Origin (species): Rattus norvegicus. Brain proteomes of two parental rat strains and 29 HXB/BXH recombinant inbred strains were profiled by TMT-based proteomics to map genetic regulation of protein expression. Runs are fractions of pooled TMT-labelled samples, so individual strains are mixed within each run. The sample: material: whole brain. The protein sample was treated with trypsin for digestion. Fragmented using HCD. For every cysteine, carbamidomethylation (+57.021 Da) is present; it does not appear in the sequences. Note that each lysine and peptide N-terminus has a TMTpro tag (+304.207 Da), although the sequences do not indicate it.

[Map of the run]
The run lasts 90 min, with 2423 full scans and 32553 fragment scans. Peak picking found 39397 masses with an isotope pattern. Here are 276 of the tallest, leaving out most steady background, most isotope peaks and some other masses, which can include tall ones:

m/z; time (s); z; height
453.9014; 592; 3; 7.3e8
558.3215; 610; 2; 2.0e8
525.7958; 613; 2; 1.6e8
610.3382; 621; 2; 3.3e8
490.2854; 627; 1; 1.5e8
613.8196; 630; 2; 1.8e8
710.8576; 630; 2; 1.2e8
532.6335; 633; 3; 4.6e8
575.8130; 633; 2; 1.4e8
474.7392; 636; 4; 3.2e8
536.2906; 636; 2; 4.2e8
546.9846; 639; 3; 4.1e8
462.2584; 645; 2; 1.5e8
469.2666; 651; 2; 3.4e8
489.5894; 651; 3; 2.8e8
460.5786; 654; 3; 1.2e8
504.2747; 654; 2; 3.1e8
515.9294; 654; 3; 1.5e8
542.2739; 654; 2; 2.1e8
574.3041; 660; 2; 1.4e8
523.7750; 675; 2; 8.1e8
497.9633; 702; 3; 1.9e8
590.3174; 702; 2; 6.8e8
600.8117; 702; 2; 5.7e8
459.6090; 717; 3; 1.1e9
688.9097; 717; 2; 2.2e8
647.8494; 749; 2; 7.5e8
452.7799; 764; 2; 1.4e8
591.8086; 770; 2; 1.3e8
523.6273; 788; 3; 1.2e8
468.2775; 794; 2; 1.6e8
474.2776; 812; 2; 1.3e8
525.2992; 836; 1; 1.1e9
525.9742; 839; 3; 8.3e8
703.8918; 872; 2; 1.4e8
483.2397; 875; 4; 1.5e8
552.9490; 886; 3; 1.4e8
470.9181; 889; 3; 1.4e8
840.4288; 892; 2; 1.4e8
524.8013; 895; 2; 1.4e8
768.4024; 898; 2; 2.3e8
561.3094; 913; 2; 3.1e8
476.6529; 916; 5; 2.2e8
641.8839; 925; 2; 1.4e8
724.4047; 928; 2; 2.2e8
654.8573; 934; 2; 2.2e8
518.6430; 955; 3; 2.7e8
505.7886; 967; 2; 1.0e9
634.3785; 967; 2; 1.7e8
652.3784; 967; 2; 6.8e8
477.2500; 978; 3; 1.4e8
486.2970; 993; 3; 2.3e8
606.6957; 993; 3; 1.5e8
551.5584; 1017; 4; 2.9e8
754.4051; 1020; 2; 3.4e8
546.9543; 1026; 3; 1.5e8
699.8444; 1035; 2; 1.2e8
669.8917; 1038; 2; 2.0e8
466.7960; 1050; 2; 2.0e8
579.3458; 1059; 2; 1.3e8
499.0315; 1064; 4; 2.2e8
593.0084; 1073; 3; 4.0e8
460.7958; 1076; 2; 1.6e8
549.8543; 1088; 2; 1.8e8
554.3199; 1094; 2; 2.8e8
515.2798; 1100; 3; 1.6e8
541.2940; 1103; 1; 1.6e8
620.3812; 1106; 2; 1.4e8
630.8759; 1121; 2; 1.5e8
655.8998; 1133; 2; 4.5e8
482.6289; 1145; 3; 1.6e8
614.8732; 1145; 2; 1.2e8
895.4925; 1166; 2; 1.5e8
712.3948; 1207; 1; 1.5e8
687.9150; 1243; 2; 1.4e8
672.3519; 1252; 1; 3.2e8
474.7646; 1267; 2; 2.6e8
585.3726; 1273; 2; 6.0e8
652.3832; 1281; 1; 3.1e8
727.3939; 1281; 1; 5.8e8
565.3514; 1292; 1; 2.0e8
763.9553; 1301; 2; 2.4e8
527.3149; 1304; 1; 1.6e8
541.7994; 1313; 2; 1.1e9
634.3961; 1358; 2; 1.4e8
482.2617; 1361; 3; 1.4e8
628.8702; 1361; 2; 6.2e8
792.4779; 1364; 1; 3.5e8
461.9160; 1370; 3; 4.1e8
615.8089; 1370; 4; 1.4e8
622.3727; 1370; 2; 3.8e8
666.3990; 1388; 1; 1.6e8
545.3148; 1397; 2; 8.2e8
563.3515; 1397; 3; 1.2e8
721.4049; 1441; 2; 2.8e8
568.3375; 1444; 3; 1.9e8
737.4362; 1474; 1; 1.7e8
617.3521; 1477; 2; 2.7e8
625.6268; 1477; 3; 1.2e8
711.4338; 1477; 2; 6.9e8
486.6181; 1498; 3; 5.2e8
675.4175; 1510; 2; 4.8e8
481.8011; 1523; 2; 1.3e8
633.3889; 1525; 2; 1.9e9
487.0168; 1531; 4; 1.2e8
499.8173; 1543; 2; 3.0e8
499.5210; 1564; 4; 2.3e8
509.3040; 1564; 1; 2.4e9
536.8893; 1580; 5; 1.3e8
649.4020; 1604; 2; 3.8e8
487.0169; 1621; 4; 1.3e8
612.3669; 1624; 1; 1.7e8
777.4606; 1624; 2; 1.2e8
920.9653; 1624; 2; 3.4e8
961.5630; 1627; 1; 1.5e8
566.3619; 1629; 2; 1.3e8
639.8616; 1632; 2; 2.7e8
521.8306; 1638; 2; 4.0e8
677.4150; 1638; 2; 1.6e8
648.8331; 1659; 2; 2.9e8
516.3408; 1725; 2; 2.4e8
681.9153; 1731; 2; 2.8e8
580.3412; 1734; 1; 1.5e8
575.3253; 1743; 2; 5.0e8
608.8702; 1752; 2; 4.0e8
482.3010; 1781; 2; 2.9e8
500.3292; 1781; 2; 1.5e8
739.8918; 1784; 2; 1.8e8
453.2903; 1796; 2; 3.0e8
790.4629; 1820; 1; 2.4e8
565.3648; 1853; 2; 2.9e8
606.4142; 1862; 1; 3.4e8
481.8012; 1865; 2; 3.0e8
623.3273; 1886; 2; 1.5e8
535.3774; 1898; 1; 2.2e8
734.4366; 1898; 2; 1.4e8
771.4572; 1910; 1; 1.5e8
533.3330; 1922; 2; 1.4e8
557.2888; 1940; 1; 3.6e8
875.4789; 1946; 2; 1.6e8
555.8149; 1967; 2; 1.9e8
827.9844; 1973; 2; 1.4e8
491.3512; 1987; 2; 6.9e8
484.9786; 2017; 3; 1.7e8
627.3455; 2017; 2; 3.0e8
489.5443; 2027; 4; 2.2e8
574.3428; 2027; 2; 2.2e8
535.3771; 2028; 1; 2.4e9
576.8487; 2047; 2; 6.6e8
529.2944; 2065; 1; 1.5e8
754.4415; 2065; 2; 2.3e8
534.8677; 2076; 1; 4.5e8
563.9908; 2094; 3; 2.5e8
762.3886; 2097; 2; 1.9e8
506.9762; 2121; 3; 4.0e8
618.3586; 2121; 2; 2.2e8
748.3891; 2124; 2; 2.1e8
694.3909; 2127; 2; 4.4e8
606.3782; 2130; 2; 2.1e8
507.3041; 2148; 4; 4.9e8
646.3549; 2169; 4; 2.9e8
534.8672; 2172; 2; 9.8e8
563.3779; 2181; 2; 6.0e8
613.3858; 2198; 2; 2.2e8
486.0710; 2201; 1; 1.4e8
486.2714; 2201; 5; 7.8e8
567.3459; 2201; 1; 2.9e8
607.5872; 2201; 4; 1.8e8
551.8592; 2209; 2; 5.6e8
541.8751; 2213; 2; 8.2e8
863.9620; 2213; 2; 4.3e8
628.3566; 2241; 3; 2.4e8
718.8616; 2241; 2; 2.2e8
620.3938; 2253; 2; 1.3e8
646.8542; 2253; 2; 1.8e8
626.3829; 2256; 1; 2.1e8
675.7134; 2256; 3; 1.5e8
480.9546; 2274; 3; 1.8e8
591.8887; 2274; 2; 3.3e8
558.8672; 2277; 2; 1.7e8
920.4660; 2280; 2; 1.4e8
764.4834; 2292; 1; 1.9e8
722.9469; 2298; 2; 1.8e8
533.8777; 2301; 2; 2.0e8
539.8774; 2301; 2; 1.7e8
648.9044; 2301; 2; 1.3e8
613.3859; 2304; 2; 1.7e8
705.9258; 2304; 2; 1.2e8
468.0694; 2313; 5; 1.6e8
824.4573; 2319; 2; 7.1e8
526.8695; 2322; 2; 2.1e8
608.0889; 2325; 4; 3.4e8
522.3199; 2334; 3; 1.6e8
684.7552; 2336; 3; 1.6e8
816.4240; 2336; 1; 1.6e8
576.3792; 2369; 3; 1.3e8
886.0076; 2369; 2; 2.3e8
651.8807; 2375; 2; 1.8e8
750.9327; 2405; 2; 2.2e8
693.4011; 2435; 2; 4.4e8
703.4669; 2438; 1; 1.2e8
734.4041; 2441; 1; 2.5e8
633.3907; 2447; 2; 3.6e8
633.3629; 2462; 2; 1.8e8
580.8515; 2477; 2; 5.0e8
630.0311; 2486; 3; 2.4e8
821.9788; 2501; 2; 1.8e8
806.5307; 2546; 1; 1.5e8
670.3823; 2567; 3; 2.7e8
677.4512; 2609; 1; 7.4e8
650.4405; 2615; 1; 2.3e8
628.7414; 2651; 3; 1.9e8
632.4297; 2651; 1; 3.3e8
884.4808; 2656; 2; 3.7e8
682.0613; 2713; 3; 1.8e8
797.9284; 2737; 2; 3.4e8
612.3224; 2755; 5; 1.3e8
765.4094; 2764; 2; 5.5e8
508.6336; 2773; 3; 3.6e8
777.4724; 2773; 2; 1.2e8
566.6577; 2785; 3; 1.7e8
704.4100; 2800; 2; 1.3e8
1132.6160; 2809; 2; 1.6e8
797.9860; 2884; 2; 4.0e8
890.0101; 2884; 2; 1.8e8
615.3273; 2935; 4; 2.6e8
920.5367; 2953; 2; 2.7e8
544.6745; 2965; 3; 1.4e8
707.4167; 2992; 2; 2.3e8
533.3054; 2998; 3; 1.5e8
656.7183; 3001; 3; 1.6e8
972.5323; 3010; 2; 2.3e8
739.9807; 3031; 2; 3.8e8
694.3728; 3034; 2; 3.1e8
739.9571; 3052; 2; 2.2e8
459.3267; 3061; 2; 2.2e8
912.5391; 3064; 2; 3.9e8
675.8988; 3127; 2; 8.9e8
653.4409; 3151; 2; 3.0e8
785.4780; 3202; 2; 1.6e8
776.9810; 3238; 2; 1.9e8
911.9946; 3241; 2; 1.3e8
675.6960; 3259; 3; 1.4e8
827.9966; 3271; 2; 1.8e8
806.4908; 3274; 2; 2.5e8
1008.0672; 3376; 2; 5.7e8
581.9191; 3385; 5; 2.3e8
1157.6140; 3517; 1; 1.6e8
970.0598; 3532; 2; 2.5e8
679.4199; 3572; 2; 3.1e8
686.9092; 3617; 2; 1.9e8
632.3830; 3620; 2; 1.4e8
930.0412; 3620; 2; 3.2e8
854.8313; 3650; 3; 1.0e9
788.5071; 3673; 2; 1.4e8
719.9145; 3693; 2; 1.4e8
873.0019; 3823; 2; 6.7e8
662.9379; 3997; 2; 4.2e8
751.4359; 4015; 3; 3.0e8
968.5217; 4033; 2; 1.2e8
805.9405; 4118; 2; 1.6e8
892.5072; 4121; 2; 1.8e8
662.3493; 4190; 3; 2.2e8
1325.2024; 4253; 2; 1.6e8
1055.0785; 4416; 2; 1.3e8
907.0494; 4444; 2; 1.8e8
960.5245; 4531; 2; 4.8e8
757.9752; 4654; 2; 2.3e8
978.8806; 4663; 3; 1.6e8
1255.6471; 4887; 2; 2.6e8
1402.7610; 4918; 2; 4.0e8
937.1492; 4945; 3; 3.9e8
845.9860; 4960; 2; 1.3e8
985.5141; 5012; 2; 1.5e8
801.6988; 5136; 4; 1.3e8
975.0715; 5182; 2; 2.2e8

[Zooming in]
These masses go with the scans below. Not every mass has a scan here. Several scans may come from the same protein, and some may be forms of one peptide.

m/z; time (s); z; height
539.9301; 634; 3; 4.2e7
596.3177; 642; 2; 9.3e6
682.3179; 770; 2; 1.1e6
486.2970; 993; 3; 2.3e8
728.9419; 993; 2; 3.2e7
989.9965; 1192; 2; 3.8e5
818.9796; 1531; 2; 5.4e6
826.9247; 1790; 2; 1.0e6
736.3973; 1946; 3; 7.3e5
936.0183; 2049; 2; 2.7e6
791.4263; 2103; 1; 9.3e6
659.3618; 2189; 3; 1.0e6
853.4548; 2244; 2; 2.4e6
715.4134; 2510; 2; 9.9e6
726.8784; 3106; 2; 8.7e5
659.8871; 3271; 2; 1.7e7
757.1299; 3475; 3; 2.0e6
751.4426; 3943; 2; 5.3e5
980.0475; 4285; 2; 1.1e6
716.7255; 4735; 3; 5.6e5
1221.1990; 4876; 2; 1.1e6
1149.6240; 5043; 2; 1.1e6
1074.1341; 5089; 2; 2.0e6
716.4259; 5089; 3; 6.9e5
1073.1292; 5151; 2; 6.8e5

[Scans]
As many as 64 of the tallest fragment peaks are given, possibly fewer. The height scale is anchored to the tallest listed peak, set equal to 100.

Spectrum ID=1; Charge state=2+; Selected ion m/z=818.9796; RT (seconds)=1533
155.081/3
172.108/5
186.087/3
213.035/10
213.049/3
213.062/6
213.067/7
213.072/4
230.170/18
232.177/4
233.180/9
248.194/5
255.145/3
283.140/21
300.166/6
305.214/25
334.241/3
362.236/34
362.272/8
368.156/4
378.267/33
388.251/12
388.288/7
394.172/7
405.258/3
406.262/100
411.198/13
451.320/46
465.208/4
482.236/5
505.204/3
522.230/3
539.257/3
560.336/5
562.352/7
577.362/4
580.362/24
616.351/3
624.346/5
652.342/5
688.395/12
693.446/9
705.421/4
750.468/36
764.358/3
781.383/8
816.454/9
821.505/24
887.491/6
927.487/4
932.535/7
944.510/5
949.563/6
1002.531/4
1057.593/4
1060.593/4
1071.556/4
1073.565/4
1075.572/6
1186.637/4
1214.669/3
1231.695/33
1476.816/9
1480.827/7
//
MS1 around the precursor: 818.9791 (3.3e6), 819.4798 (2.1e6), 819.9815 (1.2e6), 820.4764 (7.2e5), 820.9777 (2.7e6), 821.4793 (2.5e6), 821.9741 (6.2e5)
Putative peptide: TPGQQAGLEK
Chance of being right: 0.99
Explained peaks:
- 155.08: PG internal
- 186.09: GQ internal
- 283.14: PGQ internal
- 305.21: tag ion
- 378.27: a1+
- 406.26: b1+
- 411.20: PGQQ internal
- 451.32: y1+
- 482.24: PGQQA internal
- 539.26: PGQQAG internal
- 560.34: b3+
- 562.35: y2-H2O+
- 580.36: y2+
- 616.35: y9++
- 688.40: b4+
- 693.45: y3+
- 750.47: y4+
- 816.45: b5+
- 821.51: y5+
- 887.49: b6+
- 927.49: b7-NH3+
- 932.54: y6-NH3+
- 944.51: b7+
- 949.56: y6+
- 1057.59: b8+
- 1060.59: y7-NH3+
- 1186.64: b9+
- 1214.67: y9-NH3+
- 1231.70: y9+

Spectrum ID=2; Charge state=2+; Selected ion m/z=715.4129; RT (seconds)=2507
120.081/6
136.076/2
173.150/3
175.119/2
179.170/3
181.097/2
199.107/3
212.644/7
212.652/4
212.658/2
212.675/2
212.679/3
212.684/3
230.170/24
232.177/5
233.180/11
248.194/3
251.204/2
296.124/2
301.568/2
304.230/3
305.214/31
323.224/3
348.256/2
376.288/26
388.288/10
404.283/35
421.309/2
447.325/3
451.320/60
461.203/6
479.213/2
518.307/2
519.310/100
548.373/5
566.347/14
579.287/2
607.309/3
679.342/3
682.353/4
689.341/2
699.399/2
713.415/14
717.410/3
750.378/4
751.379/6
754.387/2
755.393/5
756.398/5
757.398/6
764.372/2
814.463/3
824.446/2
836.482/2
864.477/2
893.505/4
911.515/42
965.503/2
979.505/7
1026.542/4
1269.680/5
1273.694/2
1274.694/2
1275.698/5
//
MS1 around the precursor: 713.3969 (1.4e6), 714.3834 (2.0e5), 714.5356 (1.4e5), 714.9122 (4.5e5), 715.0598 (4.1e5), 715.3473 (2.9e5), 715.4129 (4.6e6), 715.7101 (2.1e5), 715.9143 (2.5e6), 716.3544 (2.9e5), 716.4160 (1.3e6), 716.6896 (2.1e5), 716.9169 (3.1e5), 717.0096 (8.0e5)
Putative peptide: VDPTFDK
Chance of being right: 0.98
Explained peaks:
- 120.08: imm(F)
- 181.10: PT-H2O internal
- 199.11: PT internal
- 305.21: tag ion
- 376.29: a1+
- 404.28: b1+
- 451.32: y1+
- 461.20: DPTF internal
- 519.31: b2+
- 566.35: y2+
- 699.40: b4-H2O+
- 713.42: y3+
- 717.41: b4+
- 814.46: y4+
- 836.48: a5+
- 864.48: b5+
- 893.51: y5-H2O+
- 911.52: y5+
- 979.51: b6+
- 1026.54: y6+

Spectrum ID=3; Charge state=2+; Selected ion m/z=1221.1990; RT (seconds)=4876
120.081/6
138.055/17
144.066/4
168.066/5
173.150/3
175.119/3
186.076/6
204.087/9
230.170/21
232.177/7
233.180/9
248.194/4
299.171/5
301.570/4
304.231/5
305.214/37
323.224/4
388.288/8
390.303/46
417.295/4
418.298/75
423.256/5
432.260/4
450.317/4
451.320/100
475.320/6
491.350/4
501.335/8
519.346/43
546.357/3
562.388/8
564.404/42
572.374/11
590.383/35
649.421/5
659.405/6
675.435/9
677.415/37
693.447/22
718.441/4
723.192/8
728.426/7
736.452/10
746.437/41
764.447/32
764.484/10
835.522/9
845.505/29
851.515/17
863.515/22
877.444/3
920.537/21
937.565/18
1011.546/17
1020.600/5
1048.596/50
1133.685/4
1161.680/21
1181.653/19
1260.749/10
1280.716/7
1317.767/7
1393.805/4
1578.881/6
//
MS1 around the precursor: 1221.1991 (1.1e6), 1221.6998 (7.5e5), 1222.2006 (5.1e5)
Putative peptide: LTASSVGQIVGLCSAEIK
Chance of being right: 0.99
Explained peaks:
- 299.17: GQI internal
- 305.21: tag ion
- 390.30: a1+
- 418.30: b1+
- 451.32: y1+
- 491.35: a2+
- 501.34: b2-H2O+
- 519.35: b2+
- 562.39: a3+
- 564.40: y2+
- 572.37: b3-H2O+
- 590.38: b3+
- 649.42: a4+
- 659.41: b4-H2O+
- 675.44: y3-H2O+
- 677.42: b4+
- 693.45: y3+
- 736.45: a5+
- 746.44: b5-H2O+
- 764.45: b5+
- 764.48: y4+
- 835.52: a6+
- 845.51: b6-H2O+
- 851.52: y5+
- 863.52: b6+
- 920.54: b7+
- 1011.55: y6+
- 1020.60: a8+
- 1048.60: b8+
- 1133.69: a9+
- 1161.68: b9+
- 1181.65: y8+
- 1260.75: b10+
- 1280.72: y9+
- 1317.77: b11+
- 1393.81: y10+
- 1578.88: y12+

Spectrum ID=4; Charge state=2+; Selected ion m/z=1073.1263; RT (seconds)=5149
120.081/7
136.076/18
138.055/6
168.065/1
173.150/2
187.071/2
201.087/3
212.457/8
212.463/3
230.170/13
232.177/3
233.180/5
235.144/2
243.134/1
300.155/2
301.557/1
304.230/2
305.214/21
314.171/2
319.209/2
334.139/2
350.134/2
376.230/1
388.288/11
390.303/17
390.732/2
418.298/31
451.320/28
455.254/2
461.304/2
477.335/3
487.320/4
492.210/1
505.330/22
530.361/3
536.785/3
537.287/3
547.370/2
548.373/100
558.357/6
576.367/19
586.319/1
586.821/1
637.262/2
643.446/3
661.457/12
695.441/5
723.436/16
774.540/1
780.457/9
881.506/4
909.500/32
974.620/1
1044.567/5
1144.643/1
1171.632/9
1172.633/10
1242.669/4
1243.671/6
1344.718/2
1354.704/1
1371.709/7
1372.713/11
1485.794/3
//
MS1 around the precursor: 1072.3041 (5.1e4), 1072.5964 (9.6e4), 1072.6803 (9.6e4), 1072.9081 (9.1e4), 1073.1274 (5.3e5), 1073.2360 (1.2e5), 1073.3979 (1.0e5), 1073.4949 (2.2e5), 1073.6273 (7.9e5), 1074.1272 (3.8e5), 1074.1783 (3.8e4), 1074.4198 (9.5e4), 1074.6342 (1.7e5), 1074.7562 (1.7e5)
Putative peptide: LSAFGEYVAEILPK
Chance of being right: 0.99
Explained peaks:
- 120.08: imm(F)
- 136.08: imm(Y)
- 187.07: GE internal
- 201.09: AE internal
- 243.13: EI internal
- 300.16: VAE internal
- 305.21: tag ion
- 314.17: AEI internal
- 334.14: FGE internal
- 350.13: GEY internal
- 390.30: a1+
- 418.30: b1+
- 451.32: y1+
- 477.34: a2+
- 487.32: b2-H2O+
- 505.33: b2+
- 530.36: y2-H2O+
- 548.37: y2+
- 558.36: b3-H2O+
- 576.37: b3+
- 643.45: y3-H2O+
- 661.46: y3+
- 695.44: a4+
- 723.44: b4+
- 774.54: y4+
- 780.46: b5+
- 881.51: a6+
- 909.50: b6+
- 974.62: y6+
- 1171.63: b8+
- 1172.63: b8+ isotope
- 1242.67: b9+
- 1243.67: b9+ isotope
- 1371.71: b10+

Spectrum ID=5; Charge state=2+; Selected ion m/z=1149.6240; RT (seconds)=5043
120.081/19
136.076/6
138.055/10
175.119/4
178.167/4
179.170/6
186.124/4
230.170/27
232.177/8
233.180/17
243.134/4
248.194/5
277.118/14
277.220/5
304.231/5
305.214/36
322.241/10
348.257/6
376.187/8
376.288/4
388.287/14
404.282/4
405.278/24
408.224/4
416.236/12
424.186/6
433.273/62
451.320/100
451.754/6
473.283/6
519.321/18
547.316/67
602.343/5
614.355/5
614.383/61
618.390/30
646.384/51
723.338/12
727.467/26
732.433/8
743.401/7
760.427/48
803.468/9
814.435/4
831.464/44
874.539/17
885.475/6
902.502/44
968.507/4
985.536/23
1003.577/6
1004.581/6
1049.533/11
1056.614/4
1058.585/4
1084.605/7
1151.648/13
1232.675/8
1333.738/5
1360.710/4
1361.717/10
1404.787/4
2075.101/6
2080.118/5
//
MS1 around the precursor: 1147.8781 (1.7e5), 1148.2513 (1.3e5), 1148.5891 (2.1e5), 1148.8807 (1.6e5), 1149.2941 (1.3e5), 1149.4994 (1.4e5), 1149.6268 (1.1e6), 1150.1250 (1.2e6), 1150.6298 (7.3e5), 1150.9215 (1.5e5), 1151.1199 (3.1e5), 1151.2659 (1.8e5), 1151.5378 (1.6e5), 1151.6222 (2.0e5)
Putative peptide: QNVNAAM[+15.9949]VFEFLYK
Chance of being right: 0.99
Explained peaks:
- 120.08: imm(F)
- 136.08: imm(Y)
- 277.12: FE internal
- 305.21: tag ion
- 376.19: VFE internal
- 405.28: a1+
- 424.19: FEF internal
- 433.27: b1+
- 451.32: y1+
- 519.32: a2+
- 547.32: b2+
- 614.38: y2+
- 618.39: a3+
- 646.38: b3+
- 727.47: y3+
- 732.43: a4+
- 743.40: b4-NH3+
- 760.43: b4+
- 803.47: a5+
- 814.44: b5-NH3+
- 831.46: b5+
- 874.54: y4+
- 885.48: b6-NH3+
- 902.50: b6+
- 985.54: b7-CH4SO+
- 1003.58: y5+
- 1004.58: y5+ isotope
- 1049.53: b7+
- 1084.61: b8-CH4SO+
- 1360.71: b10-CH4SO+

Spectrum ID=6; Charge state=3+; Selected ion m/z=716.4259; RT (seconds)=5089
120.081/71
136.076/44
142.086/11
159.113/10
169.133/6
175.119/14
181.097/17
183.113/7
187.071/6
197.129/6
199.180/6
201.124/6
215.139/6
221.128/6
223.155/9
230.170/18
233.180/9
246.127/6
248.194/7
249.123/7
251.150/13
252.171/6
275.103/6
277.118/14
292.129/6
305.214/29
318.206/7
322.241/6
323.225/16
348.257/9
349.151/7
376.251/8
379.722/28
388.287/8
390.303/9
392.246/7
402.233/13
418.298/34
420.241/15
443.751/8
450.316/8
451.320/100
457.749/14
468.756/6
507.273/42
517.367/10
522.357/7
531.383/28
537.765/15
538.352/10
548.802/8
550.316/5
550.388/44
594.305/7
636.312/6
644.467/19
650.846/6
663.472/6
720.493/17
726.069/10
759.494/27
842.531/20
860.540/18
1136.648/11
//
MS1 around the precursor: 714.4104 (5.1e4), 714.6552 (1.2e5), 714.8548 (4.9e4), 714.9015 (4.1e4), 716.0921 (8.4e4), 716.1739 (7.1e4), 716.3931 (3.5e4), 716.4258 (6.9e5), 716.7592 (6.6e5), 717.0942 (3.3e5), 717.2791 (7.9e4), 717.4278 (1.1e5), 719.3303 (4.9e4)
Putative peptide: LLLDTFEYQGLVK
Chance of being right: 0.99
Explained peaks:
- 120.08: imm(F)
- 136.08: imm(Y)
- 221.13: TF-CO internal
- 249.12: TF internal
- 277.12: FE internal
- 292.13: YQ internal
- 305.21: tag ion
- 349.15: YQG internal
- 390.30: a1+
- 418.30: b1+
- 451.32: y1+
- 531.38: b2+
- 550.39: y2+
- 644.47: b3+
- 663.47: y3+
- 720.49: y4+
- 759.49: b4+
- 842.53: b5-H2O+
- 860.54: b5+
- 1136.65: b7+

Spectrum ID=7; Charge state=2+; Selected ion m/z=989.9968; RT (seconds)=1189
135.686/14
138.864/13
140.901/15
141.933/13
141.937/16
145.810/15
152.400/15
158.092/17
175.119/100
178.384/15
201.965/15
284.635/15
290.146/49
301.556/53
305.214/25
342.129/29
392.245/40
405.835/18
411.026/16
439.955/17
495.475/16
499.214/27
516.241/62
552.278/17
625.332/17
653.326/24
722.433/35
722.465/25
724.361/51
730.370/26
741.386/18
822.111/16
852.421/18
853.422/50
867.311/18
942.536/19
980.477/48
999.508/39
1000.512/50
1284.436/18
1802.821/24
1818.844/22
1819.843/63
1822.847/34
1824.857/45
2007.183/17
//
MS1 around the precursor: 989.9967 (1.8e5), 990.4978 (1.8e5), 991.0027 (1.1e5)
Putative peptide: SCTAQQPATTLPEDR
Chance of being right: 0.99
Explained peaks:
- 158.09: y1-NH3+
- 175.12: y1+
- 290.15: y2+
- 305.21: tag ion
- 342.13: PED internal
- 392.25: b1+
- 499.21: y4-NH3+
- 516.24: y4+
- 552.28: b2+
- 625.33: a3+
- 653.33: b3+
- 724.36: b4+
- 730.37: y6+
- 852.42: b5+
- 980.48: b6+
- 999.51: y9+

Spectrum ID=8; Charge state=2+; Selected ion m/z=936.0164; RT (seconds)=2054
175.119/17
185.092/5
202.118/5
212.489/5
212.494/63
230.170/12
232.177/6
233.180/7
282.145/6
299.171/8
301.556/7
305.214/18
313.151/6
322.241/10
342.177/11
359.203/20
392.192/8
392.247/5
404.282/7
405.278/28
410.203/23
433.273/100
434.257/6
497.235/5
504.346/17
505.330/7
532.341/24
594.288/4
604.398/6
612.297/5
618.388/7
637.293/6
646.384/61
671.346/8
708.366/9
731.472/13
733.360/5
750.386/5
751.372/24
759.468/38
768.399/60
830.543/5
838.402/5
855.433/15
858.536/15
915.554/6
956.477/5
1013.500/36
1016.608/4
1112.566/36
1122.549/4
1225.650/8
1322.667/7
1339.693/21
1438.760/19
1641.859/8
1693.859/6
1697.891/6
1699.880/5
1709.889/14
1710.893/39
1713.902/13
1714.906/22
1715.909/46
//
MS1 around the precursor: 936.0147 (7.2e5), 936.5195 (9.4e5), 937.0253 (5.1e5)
Putative peptide: QVNIVGTSPPSQPSR
Chance of being right: 0.99
Explained peaks:
- 175.12: y1+
- 185.09: SP internal
- 282.15: SPP internal
- 305.21: tag ion
- 313.15: PSQ internal
- 342.18: y3-NH3+
- 359.20: y3+
- 405.28: a1+
- 410.20: PPSQ internal
- 433.27: b1+
- 497.24: PSQPS internal
- 504.35: a2+
- 532.34: b2+
- 594.29: PPSQPS internal
- 618.39: a3+
- 646.38: b3+
- 671.35: y6+
- 731.47: a4+
- 750.39: y7-H2O+
- 751.37: y7-NH3+
- 759.47: b4+
- 768.40: y7+
- 830.54: a5+
- 838.40: y8-NH3+
- 855.43: y8+
- 858.54: b5+
- 915.55: b6+
- 956.48: y9+
- 1013.50: y10+
- 1016.61: b7+
- 1112.57: y11+
- 1225.65: y12+
- 1322.67: y13-NH3+
- 1339.69: y13+
- 1438.76: y14+

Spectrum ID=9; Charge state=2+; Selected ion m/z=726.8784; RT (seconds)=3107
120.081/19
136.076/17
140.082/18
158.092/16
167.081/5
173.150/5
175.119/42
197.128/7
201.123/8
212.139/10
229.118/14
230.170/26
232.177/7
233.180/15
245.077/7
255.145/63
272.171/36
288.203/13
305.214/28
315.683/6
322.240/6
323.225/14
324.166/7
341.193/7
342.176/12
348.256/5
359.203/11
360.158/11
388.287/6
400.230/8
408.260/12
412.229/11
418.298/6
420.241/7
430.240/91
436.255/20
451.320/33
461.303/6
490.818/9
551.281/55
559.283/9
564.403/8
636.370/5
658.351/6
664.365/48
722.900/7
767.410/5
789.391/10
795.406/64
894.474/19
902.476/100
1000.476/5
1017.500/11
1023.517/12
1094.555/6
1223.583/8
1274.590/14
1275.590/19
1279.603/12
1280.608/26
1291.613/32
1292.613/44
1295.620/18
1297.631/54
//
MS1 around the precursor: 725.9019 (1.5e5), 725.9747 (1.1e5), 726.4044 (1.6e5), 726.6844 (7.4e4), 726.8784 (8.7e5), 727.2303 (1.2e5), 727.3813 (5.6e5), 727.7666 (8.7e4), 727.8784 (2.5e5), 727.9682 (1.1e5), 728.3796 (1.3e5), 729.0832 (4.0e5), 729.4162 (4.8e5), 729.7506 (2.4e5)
Putative peptide: MDLMVEASPR
Chance of being right: 0.99
Explained peaks:
- 158.09: y1-NH3+
- 175.12: y1+
- 201.12: DL-CO internal
- 229.12: DL internal
- 255.15: y2-NH3+
- 272.17: y2+
- 305.21: tag ion
- 341.19: y3-H2O+
- 342.18: y3-NH3+
- 359.20: y3+
- 360.16: DLM internal
- 408.26: a1+
- 412.23: y4-H2O+
- 430.24: y4+
- 436.26: b1+
- 551.28: b2+
- 559.28: y5+
- 636.37: a3+
- 658.35: y6+
- 664.37: b3+
- 767.41: a4+
- 789.39: y7+
- 795.41: b4+
- 894.47: b5+
- 902.48: y8+
- 1000.48: y9-NH3+
- 1017.50: y9+
- 1023.52: b6+
- 1094.56: b7+

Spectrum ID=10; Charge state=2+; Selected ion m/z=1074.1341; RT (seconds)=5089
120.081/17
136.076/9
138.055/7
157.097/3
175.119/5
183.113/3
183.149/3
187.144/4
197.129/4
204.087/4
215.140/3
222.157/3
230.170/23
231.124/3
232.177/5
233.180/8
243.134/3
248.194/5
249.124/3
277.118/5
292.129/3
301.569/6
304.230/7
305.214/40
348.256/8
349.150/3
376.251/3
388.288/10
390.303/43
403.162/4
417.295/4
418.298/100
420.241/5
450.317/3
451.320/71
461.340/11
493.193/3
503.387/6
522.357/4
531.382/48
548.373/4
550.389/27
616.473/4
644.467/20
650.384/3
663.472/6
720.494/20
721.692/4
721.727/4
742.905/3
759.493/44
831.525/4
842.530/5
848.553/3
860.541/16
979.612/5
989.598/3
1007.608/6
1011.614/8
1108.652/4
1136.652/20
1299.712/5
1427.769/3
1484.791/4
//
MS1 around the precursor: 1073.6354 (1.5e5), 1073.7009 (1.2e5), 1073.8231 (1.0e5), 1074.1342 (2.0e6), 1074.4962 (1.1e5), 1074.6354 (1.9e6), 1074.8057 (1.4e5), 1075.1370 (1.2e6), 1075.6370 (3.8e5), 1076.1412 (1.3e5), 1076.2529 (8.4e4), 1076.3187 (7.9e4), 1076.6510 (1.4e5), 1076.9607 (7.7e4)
Same neutral mass as scan 6, in a different charge state and at about the same time. Shared peaks include scan 6's b3+, b4+, b5+, b7+, y1+, y2+, y3+ and y4+.
Putative peptide: LLLDTFEYQGLVK
Chance of being right: 0.99
Explained peaks:
- 120.08: imm(F)
- 136.08: imm(Y)
- 249.12: TF internal
- 277.12: FE internal
- 292.13: YQ internal
- 305.21: tag ion
- 349.15: YQG internal
- 390.30: a1+
- 418.30: b1+
- 451.32: y1+
- 493.19: DTFE internal
- 503.39: a2+
- 531.38: b2+
- 550.39: y2+
- 616.47: a3+
- 644.47: b3+
- 663.47: y3+
- 720.49: y4+
- 759.49: b4+
- 831.53: y5-NH3+
- 842.53: b5-H2O+
- 848.55: y5+
- 860.54: b5+
- 979.61: a6+
- 989.60: b6-H2O+
- 1007.61: b6+
- 1011.61: y6+
- 1108.65: a7+
- 1136.65: b7+
- 1299.71: b8+
- 1427.77: b9+
- 1484.79: b10+

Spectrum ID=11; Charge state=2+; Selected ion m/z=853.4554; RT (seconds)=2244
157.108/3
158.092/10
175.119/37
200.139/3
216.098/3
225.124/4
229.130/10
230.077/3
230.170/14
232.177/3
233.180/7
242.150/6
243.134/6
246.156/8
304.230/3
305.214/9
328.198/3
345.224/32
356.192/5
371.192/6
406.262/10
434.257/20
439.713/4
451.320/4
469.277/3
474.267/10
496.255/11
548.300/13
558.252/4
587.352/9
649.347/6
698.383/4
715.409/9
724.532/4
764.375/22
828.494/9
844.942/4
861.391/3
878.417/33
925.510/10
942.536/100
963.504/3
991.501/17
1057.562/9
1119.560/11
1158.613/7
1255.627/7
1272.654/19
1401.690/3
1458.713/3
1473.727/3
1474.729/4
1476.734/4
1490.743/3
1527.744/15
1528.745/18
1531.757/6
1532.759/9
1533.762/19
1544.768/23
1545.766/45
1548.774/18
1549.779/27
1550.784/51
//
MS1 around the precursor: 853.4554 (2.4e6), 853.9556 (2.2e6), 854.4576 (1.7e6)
Putative peptide: ENTDNIQLEVAR
Chance of being right: 0.99
Explained peaks:
- 157.11: y1-H2O+
- 158.09: y1-NH3+
- 175.12: y1+
- 216.10: NT internal
- 225.12: LE-H2O internal
- 229.13: y2-NH3+
- 230.08: DN internal
- 242.15: IQ internal
- 243.13: LE internal
- 246.16: y2+
- 305.21: tag ion
- 328.20: y3-NH3+
- 345.22: y3+
- 356.19: NIQ internal
- 371.19: QLE internal
- 406.26: a1+
- 434.26: b1+
- 469.28: NIQL internal
- 474.27: y4+
- 548.30: b2+
- 587.35: y5+
- 649.35: b3+
- 698.38: y6-NH3+
- 715.41: y6+
- 764.38: b4+
- 828.49: y7+
- 844.94: precursor-NH3++
- 861.39: b5-NH3+
- 878.42: b5+
- 925.51: y8-NH3+
- 942.54: y8+
- 963.50: a6+
- 991.50: b6+
- 1057.56: y9+
- 1119.56: b7+
- 1158.61: y10+
- 1255.63: y11-NH3+
- 1272.65: y11+

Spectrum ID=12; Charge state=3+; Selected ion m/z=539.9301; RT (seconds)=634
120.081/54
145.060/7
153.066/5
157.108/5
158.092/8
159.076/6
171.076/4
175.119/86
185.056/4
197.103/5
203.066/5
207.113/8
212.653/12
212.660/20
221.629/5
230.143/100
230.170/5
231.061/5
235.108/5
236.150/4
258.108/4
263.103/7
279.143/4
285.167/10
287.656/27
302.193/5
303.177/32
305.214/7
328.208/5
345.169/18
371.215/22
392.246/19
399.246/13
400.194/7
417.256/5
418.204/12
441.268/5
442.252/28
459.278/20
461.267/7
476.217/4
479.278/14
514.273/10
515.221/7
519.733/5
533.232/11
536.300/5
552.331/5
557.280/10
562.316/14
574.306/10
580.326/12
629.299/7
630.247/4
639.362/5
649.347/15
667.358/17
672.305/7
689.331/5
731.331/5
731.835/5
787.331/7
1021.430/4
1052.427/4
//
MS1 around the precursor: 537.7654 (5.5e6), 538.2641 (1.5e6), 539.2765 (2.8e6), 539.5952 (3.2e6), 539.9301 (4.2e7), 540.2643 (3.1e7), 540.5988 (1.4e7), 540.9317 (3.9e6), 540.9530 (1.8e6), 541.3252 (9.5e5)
Putative peptide: SSTSFDDDAGRR
Chance of being right: 0.99
Explained peaks:
- 120.08: imm(F)
- 157.11: y1-H2O+
- 158.09: y1-NH3+
- 175.12: y1+
- 203.07: DD-CO internal
- 207.11: SF-CO internal
- 221.63: y4-NH3++
- 230.14: y4++
- 231.06: DD internal
- 235.11: SF internal
- 263.10: FD internal
- 279.14: y5-NH3++
- 285.17: AGR internal
- 287.66: y5++
- 305.21: tag ion
- 345.17: y6++
- 371.22: y3-NH3+
- 392.25: b1+
- 400.19: DAGR internal
- 441.27: y4-H2O+
- 442.25: y4-NH3+
- 459.28: y4+
- 461.27: b2-H2O+
- 476.22: y8++
- 479.28: b2+
- 519.73: y9++
- 552.33: a3+
- 557.28: y5-NH3+
- 562.32: b3-H2O+
- 574.31: y5+
- 580.33: b3+
- 639.36: a4+
- 649.35: b4-H2O+
- 667.36: b4+
- 672.31: y6-NH3+
- 689.33: y6+
- 787.33: y7-NH3+
- 1021.43: y9-NH3+

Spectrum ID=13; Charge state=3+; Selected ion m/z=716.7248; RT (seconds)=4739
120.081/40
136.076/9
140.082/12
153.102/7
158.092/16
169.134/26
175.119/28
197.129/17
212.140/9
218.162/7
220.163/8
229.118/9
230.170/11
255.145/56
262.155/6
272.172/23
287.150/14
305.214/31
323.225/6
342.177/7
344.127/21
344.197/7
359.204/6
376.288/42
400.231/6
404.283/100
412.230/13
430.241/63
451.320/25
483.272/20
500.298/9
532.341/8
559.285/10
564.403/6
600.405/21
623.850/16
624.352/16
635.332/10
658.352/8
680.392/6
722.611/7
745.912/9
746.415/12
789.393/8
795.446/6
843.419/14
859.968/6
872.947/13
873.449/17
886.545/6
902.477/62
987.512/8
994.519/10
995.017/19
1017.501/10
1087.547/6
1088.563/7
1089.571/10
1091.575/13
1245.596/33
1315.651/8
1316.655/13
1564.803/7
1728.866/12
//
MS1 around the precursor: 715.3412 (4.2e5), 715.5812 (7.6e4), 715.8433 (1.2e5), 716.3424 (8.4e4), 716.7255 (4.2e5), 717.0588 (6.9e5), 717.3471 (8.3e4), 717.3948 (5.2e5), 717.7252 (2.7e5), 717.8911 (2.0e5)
Relative to scan 9, this peptide measures about 695.41 Da heavier. Recurring here: scan 9's y2+, y3+, y4+, y5+, y6+, y7+, y8+ and y9+.
Putative peptide: VPVFRPMDLMVEASPR
Chance of being right: 0.99
Explained peaks:
- 120.08: imm(F)
- 158.09: y1-NH3+
- 169.13: PV-CO internal
- 175.12: y1+
- 197.13: PV internal
- 229.12: DL internal
- 255.15: y2-NH3+
- 272.17: y2+
- 305.21: tag ion
- 342.18: y3-NH3+
- 344.13: PMD internal
- 344.20: PVF internal
- 359.20: y3+
- 376.29: a1+
- 404.28: b1+
- 412.23: y4-H2O+
- 430.24: y4+
- 500.30: PVFR internal
- 559.29: y5+
- 600.41: b3+
- 623.85: b8++
- 624.35: b8++ isotope
- 658.35: y6+
- 680.39: b9++
- 745.91: b10++
- 746.42: b10++ isotope
- 789.39: y7+
- 795.45: b11++
- 859.97: b12++
- 872.95: y15++
- 873.45: y15++ isotope
- 886.55: b5-NH3+
- 902.48: y8+
- 1017.50: y9+
- 1245.60: y11+

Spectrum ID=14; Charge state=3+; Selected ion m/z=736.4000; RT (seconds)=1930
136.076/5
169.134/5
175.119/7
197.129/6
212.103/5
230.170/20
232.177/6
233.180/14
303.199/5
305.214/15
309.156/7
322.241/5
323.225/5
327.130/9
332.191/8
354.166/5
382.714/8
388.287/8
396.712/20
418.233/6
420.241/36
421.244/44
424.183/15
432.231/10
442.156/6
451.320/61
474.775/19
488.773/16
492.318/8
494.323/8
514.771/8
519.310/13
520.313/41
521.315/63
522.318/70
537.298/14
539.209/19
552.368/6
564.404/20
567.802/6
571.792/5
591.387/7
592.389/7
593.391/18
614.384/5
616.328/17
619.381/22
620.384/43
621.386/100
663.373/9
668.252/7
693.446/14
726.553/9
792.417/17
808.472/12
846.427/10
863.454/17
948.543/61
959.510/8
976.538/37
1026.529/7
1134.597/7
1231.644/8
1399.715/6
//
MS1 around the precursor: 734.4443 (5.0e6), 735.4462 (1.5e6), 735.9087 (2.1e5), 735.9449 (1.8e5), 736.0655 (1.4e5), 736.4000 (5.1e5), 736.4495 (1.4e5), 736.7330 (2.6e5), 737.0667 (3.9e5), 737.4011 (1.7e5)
Putative peptide: SRDEALPPNDDELK
Chance of being right: 0.99
Explained peaks:
- 305.21: tag ion
- 309.16: PPN internal
- 327.13: PND internal
- 332.19: b3++
- 396.71: b4++
- 424.18: PPND internal
- 432.23: b5++
- 442.16: PNDD internal
- 451.32: y1+
- 488.77: b6++
- 537.30: b7++
- 539.21: PPNDD internal
- 564.40: y2+
- 567.80: y7++
- 616.33: y8++
- 663.37: b3+
- 668.25: PPNDDE internal
- 693.45: y3+
- 792.42: b4+
- 808.47: y4+
- 846.43: b5-NH3+
- 863.45: b5+
- 948.54: a6+
- 959.51: b6-NH3+
- 976.54: b6+
- 1134.60: y7+
- 1231.64: y8+
- 1399.72: b10+

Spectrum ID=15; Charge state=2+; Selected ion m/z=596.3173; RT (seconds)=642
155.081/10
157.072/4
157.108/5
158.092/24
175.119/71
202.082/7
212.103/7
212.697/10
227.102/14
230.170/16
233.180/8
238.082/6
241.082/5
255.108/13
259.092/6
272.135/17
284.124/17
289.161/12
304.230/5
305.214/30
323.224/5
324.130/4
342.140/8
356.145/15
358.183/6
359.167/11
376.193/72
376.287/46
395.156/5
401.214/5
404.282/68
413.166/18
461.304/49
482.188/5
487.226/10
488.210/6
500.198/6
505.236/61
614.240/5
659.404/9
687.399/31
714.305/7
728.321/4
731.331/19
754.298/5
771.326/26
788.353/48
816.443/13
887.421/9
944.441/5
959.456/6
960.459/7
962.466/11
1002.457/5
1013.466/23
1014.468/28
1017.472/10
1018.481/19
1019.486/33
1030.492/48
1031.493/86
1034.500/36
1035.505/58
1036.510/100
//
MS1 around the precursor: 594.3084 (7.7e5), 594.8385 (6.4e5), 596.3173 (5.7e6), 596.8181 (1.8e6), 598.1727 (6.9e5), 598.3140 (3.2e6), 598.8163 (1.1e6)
Putative peptide: VGPEESNR
Chance of being right: 0.99
Explained peaks:
- 155.08: GP internal
- 157.11: y1-H2O+
- 158.09: y1-NH3+
- 175.12: y1+
- 202.08: SN internal
- 227.10: PE internal
- 241.08: EE-H2O internal
- 259.09: EE internal
- 272.14: y2-NH3+
- 284.12: GPE internal
- 289.16: y2+
- 305.21: tag ion
- 356.15: PEE internal
- 358.18: y3-H2O+
- 359.17: y3-NH3+
- 376.19: y3+
- 376.29: a1+
- 404.28: b1+
- 413.17: GPEE internal
- 461.30: b2+
- 487.23: y4-H2O+
- 488.21: y4-NH3+
- 505.24: y4+
- 659.40: a4+
- 687.40: b4+
- 714.31: y6-NH3+
- 731.33: y6+
- 771.33: y7-NH3+
- 788.35: y7+
- 816.44: b5+

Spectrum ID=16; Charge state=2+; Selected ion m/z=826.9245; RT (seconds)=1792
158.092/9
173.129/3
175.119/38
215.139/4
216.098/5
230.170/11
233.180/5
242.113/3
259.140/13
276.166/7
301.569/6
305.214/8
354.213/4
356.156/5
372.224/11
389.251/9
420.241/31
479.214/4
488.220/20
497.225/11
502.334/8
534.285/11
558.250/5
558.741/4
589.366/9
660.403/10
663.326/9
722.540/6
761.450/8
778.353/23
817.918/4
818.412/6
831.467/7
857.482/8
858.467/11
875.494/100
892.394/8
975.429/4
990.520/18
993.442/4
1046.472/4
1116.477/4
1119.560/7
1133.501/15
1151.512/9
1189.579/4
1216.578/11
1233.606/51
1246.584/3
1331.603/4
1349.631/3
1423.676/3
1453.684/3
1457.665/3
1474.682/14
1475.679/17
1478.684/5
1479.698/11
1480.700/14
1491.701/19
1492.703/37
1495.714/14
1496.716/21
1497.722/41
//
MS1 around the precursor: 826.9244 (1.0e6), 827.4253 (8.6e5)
Putative peptide: DNEDNTASILTR
Chance of being right: 0.99
Explained peaks:
- 158.09: y1-NH3+
- 175.12: y1+
- 215.14: LT internal
- 216.10: NT internal
- 259.14: y2-NH3+
- 276.17: y2+
- 305.21: tag ion
- 372.22: y3-NH3+
- 389.25: y3+
- 420.24: b1+
- 502.33: y4+
- 534.29: b2+
- 589.37: y5+
- 660.40: y6+
- 663.33: b3+
- 761.45: y7+
- 778.35: b4+
- 817.92: precursor-H2O++
- 818.41: precursor-NH3++
- 857.48: y8-H2O+
- 858.47: y8-NH3+
- 875.49: y8+
- 892.39: b5+
- 975.43: b6-H2O+
- 990.52: y9+
- 993.44: b6+
- 1046.47: b7-H2O+
- 1119.56: y10+
- 1133.50: b8-H2O+
- 1151.51: b8+
- 1216.58: y11-NH3+
- 1233.61: y11+
- 1246.58: b9-H2O+

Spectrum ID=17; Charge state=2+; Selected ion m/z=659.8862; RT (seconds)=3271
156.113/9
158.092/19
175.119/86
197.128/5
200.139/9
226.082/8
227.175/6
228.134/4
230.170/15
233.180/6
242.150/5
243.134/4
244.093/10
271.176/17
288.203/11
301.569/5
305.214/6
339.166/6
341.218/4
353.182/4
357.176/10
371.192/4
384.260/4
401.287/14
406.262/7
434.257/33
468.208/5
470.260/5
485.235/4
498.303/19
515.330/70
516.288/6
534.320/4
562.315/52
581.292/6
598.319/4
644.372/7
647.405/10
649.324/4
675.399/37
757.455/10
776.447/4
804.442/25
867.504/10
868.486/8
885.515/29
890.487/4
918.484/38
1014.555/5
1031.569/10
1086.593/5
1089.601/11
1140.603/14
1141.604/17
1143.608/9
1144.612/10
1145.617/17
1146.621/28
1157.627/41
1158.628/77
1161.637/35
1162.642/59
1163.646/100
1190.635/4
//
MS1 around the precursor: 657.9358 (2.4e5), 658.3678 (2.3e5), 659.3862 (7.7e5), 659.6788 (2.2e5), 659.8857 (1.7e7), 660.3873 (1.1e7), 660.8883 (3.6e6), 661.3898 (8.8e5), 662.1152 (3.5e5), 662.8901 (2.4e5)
Putative peptide: EQIENLLR
Chance of being right: 0.99
Explained peaks:
- 158.09: y1-NH3+
- 175.12: y1+
- 200.14: NL-CO internal
- 226.08: EN-H2O internal
- 227.18: LL internal
- 228.13: NL internal
- 242.15: QI internal
- 243.13: IE internal
- 244.09: EN internal
- 271.18: y2-NH3+
- 288.20: y2+
- 305.21: tag ion
- 339.17: IEN-H2O internal
- 341.22: NLL internal
- 353.18: QIE-H2O internal
- 357.18: IEN internal
- 371.19: QIE internal
- 384.26: y3-NH3+
- 401.29: y3+
- 406.26: a1+
- 434.26: b1+
- 470.26: IENL internal
- 485.24: QIEN internal
- 498.30: y4-NH3+
- 515.33: y4+
- 534.32: a2+
- 562.32: b2+
- 644.37: y5+
- 647.41: a3+
- 675.40: b3+
- 757.46: y6+
- 776.45: a4+
- 804.44: b4+
- 867.50: y7-H2O+
- 868.49: y7-NH3+
- 885.52: y7+
- 890.49: a5+
- 918.48: b5+
- 1031.57: b6+

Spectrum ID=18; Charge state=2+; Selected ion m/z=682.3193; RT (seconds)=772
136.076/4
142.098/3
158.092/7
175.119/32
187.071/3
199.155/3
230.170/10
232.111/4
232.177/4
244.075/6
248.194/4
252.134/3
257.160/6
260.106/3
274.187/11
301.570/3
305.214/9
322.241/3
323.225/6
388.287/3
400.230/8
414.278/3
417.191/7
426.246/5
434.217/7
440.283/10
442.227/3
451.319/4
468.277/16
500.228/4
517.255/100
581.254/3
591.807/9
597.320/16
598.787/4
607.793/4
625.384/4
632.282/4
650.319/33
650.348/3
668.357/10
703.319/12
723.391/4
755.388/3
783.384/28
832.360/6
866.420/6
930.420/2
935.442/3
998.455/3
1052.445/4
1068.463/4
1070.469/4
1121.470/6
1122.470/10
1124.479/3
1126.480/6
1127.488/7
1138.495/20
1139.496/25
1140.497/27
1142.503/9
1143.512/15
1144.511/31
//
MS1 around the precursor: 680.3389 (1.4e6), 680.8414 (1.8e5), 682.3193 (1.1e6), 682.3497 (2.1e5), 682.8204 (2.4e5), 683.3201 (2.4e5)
Putative peptide: YEADM[+15.9949]CVR
Chance of being right: 0.99
Explained peaks:
- 136.08: imm(Y)
- 158.09: y1-NH3+
- 175.12: y1+
- 257.16: y2-NH3+
- 274.19: y2+
- 305.21: tag ion
- 417.19: y3-NH3+
- 434.22: y3+
- 440.28: a1+
- 468.28: b1+
- 517.26: y4-CH4SO+
- 581.25: y4+
- 597.32: b2+
- 632.28: y5-CH4SO+
- 650.32: precursor-CH4SO++
- 650.35: b3-H2O+
- 668.36: b3+
- 703.32: y6-CH4SO+
- 755.39: a4+
- 783.38: b4+
- 832.36: y7-CH4SO+
- 866.42: b5-CH4SO+
- 930.42: b5+

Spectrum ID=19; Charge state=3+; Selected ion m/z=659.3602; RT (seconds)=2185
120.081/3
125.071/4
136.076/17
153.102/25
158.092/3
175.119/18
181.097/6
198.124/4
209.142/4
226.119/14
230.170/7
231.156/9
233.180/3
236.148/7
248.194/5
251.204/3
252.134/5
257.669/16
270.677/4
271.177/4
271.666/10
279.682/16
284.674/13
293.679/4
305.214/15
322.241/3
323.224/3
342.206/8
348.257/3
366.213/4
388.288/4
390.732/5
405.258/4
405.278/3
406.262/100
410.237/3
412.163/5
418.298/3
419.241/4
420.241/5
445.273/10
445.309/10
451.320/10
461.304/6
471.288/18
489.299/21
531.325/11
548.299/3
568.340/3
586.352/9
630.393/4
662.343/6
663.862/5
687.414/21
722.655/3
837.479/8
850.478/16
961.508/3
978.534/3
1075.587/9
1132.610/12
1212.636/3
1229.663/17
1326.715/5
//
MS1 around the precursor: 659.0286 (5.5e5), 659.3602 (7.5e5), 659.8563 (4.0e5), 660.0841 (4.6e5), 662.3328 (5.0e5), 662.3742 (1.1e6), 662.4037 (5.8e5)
Putative peptide: M[+15.9949]TPPPGPQYGVGSVLR
Chance of being right: 0.99
Explained peaks:
- 136.08: imm(Y)
- 158.09: y1-NH3+
- 175.12: y1+
- 252.13: PPG internal
- 271.18: y2-NH3+
- 305.21: tag ion
- 489.30: b2-CH4SO+
- 531.33: y5+
- 586.35: b3-CH4SO+
- 630.39: y6+
- 663.86: y13++
- 687.41: y7+
- 837.48: b6-CH4SO+
- 850.48: y8+
- 961.51: y9-NH3+
- 978.53: y9+
- 1075.59: y10+
- 1132.61: y11+
- 1212.64: y12-NH3+
- 1229.66: y12+
- 1326.72: y13+

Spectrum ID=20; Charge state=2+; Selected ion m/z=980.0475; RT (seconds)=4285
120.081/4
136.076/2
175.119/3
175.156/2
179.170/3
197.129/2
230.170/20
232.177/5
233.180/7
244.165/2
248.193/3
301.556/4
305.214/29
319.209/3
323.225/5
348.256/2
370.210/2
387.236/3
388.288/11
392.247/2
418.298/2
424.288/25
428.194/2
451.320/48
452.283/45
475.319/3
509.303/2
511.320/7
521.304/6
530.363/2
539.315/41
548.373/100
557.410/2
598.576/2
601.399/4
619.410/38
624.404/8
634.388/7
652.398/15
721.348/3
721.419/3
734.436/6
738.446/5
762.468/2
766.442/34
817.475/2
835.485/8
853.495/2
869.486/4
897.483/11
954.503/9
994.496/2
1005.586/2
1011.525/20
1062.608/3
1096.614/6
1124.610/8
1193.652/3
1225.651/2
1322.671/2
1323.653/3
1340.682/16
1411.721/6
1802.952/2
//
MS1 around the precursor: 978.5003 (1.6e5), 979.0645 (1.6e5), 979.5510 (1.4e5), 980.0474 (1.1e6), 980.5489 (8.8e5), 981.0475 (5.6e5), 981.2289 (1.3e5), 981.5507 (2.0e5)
Putative peptide: FSLNMGGITDAPK
Chance of being right: 0.99
Explained peaks:
- 120.08: imm(F)
- 305.21: tag ion
- 424.29: a1+
- 451.32: y1+
- 452.28: b1+
- 511.32: a2+
- 521.30: b2-H2O+
- 530.36: y2-H2O+
- 539.32: b2+
- 548.37: y2+
- 601.40: y3-H2O+
- 619.41: y3+
- 624.40: a3+
- 634.39: b3-H2O+
- 652.40: b3+
- 734.44: y4+
- 738.45: a4+
- 766.44: b4+
- 817.48: y5-H2O+
- 835.49: y5+
- 869.49: a5+
- 897.48: b5+
- 954.50: b6+
- 994.50: b7-NH3+
- 1005.59: y7+
- 1011.53: b7+
- 1062.61: y8+
- 1096.61: a8+
- 1124.61: b8+
- 1193.65: y9+
- 1225.65: b9+
- 1322.67: b10-H2O+
- 1323.65: b10-NH3+
- 1340.68: b10+
- 1411.72: b11+

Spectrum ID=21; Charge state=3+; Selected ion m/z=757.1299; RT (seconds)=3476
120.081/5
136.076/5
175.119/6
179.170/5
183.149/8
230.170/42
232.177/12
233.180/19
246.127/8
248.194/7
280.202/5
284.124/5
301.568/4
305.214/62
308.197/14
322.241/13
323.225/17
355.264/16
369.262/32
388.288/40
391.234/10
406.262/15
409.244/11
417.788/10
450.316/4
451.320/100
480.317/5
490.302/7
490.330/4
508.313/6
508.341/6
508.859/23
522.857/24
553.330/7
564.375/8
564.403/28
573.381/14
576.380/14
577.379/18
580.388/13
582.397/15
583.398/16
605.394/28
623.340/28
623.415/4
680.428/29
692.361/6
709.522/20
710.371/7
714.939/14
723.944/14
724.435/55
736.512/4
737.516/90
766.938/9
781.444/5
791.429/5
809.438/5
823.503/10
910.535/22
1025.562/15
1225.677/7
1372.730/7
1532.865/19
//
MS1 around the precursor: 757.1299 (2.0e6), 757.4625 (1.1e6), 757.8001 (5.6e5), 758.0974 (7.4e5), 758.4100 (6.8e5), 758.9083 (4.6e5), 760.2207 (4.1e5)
Putative peptide: KPPITVDSVCLK
Chance of being right: 0.99
Explained peaks:
- 305.21: tag ion
- 308.20: PPI internal
- 369.26: b1++
- 409.24: PPIT internal
- 417.79: b2++
- 451.32: y1+
- 508.31: PPITV internal
- 522.86: b4++
- 564.38: b5-H2O++
- 564.40: y2+
- 573.38: b5++
- 623.34: PPITVD internal
- 680.43: b7++
- 709.52: a1+
- 714.94: b8-H2O++
- 723.94: b8++
- 724.44: y3+
- 737.52: b1+
- 766.94: y11++
- 823.50: y4+
- 910.54: y5+
- 1025.56: y6+
- 1225.68: y8+
- 1532.87: y11+

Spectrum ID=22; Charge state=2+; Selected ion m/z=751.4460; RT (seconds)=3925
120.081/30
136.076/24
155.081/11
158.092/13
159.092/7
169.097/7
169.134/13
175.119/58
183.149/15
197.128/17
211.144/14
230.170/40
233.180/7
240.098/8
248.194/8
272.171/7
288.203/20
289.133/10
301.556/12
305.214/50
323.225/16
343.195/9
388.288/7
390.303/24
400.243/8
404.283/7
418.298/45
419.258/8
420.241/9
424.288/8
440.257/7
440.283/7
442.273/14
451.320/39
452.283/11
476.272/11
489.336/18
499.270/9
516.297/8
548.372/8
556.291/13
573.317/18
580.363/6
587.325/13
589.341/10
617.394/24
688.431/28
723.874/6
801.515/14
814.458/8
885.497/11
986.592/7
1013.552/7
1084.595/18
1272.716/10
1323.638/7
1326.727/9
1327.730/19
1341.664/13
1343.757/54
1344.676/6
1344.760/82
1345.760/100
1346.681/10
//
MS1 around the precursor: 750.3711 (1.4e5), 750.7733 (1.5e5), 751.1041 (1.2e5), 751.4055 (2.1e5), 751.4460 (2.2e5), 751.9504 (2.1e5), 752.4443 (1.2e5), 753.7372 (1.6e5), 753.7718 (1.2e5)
Putative peptide: LAQALQGPLMR
Chance of being right: 0.99
Explained peaks:
- 158.09: y1-NH3+
- 175.12: y1+
- 289.13: y2-NH3+
- 305.21: tag ion
- 390.30: a1+
- 418.30: b1+
- 489.34: b2+
- 499.27: y4-NH3+
- 516.30: y4+
- 556.29: y5-NH3+
- 573.32: y5+
- 617.39: b3+
- 688.43: b4+
- 801.52: b5+
- 814.46: y7+
- 885.50: y8+
- 986.59: b7+
- 1013.55: y9+
- 1084.60: y10+

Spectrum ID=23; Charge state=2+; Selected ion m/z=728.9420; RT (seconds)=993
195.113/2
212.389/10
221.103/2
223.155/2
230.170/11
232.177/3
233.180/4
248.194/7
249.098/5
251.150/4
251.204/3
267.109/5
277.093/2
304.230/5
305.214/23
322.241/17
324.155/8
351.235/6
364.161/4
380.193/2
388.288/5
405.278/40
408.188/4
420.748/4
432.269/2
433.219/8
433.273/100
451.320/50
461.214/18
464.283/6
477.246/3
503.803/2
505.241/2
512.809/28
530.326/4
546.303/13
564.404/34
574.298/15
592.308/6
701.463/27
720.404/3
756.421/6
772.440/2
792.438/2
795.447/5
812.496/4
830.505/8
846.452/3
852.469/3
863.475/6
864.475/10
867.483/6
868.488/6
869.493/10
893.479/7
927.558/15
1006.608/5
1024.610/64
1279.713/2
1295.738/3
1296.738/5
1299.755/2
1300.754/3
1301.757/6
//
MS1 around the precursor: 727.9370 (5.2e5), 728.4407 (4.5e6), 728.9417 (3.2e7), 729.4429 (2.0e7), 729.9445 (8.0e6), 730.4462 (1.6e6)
Putative peptide: QPPEHLK
Chance of being right: 0.98
Explained peaks:
- 195.11: PP internal
- 223.16: HL-CO internal
- 249.10: EH-H2O internal
- 251.15: HL internal
- 267.11: EH internal
- 305.21: tag ion
- 324.16: PPE internal
- 364.16: PEH internal
- 380.19: EHL internal
- 405.28: a1+
- 433.27: b1+
- 451.32: y1+
- 461.21: PPEH internal
- 464.28: y5++
- 477.25: PEHL internal
- 503.80: y6-H2O++
- 512.81: y6++
- 530.33: b2+
- 564.40: y2+
- 574.30: PPEHL internal
- 701.46: y3+
- 756.42: b4+
- 812.50: y4-H2O+
- 830.51: y4+
- 893.48: b5+
- 927.56: y5+
- 1006.61: y6-H2O+
- 1024.61: y6+

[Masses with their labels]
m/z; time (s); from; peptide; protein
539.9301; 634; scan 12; SSTSFDDDAGRR; Pclo
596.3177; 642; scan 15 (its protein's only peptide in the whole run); VGPEESNR; Myrip (rests on one peptide)
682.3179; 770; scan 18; YEADM[+15.9949]CVR; Agpat3
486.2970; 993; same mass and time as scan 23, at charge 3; QPPEHLK; Ndufs3
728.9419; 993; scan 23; QPPEHLK; Ndufs3
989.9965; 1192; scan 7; SCTAQQPATTLPEDR; Pclo
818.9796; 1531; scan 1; TPGQQAGLEK; Pclo
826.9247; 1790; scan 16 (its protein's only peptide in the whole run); DNEDNTASILTR; Cdh18 (rests on one peptide)
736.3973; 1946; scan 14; SRDEALPPNDDELK; Ngly1
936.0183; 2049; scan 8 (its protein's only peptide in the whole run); QVNIVGTSPPSQPSR; Sdk2 (rests on one peptide)
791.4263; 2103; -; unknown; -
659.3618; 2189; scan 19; M[+15.9949]TPPPGPQYGVGSVLR; a variant or close relative of Pclo
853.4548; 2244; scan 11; ENTDNIQLEVAR; Adgrl3
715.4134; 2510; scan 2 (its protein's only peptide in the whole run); VDPTFDK; Timm44 (rests on one peptide)
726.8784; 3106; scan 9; MDLMVEASPR; Ppp2r2a (or a close relative)
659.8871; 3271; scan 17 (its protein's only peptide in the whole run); EQIENLLR; Msh3 (rests on one peptide)
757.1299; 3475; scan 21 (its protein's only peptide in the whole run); KPPITVDSVCLK; Kat8 (rests on one peptide)
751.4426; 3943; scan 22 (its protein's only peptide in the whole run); LAQALQGPLMR; Mlycd (rests on one peptide)
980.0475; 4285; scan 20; FSLNMGGITDAPK; a variant or close relative of Pclo
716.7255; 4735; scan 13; VPVFRPMDLMVEASPR; Ppp2r2a
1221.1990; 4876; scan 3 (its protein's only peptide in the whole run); LTASSVGQIVGLCSAEIK; Ccdc93 (rests on one peptide)
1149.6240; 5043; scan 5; QNVNAAM[+15.9949]VFEFLYK; Ap2m1
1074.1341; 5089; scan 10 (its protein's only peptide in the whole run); LLLDTFEYQGLVK; Cenpv (rests on one peptide)
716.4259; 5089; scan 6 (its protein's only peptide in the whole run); LLLDTFEYQGLVK; Cenpv (rests on one peptide)
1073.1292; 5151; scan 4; LSAFGEYVAEILPK; Ndufs3

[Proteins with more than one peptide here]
- Scans 1, 7, 12, 19 and 20: 5 peptides of Protein piccolo (Pclo, Q9JKS6) or of its close relatives.
- Scans 4 and 23: 2 peptides of NADH dehydrogenase [ubiquinone] iron-sulfur protein 3, mitochondrial (Ndufs3, D3ZG43). These scans cover residues 139-152 and 328-334 of its 345 residues.
- Scans 9 and 13: 2 peptides of Serine/threonine-protein phosphatase 2A 55 kDa regulatory subunit B alpha isoform (Ppp2r2a, P36876). These scans cover residues 154-169 of its 447 residues. 1 of the peptides could also come from a close relative.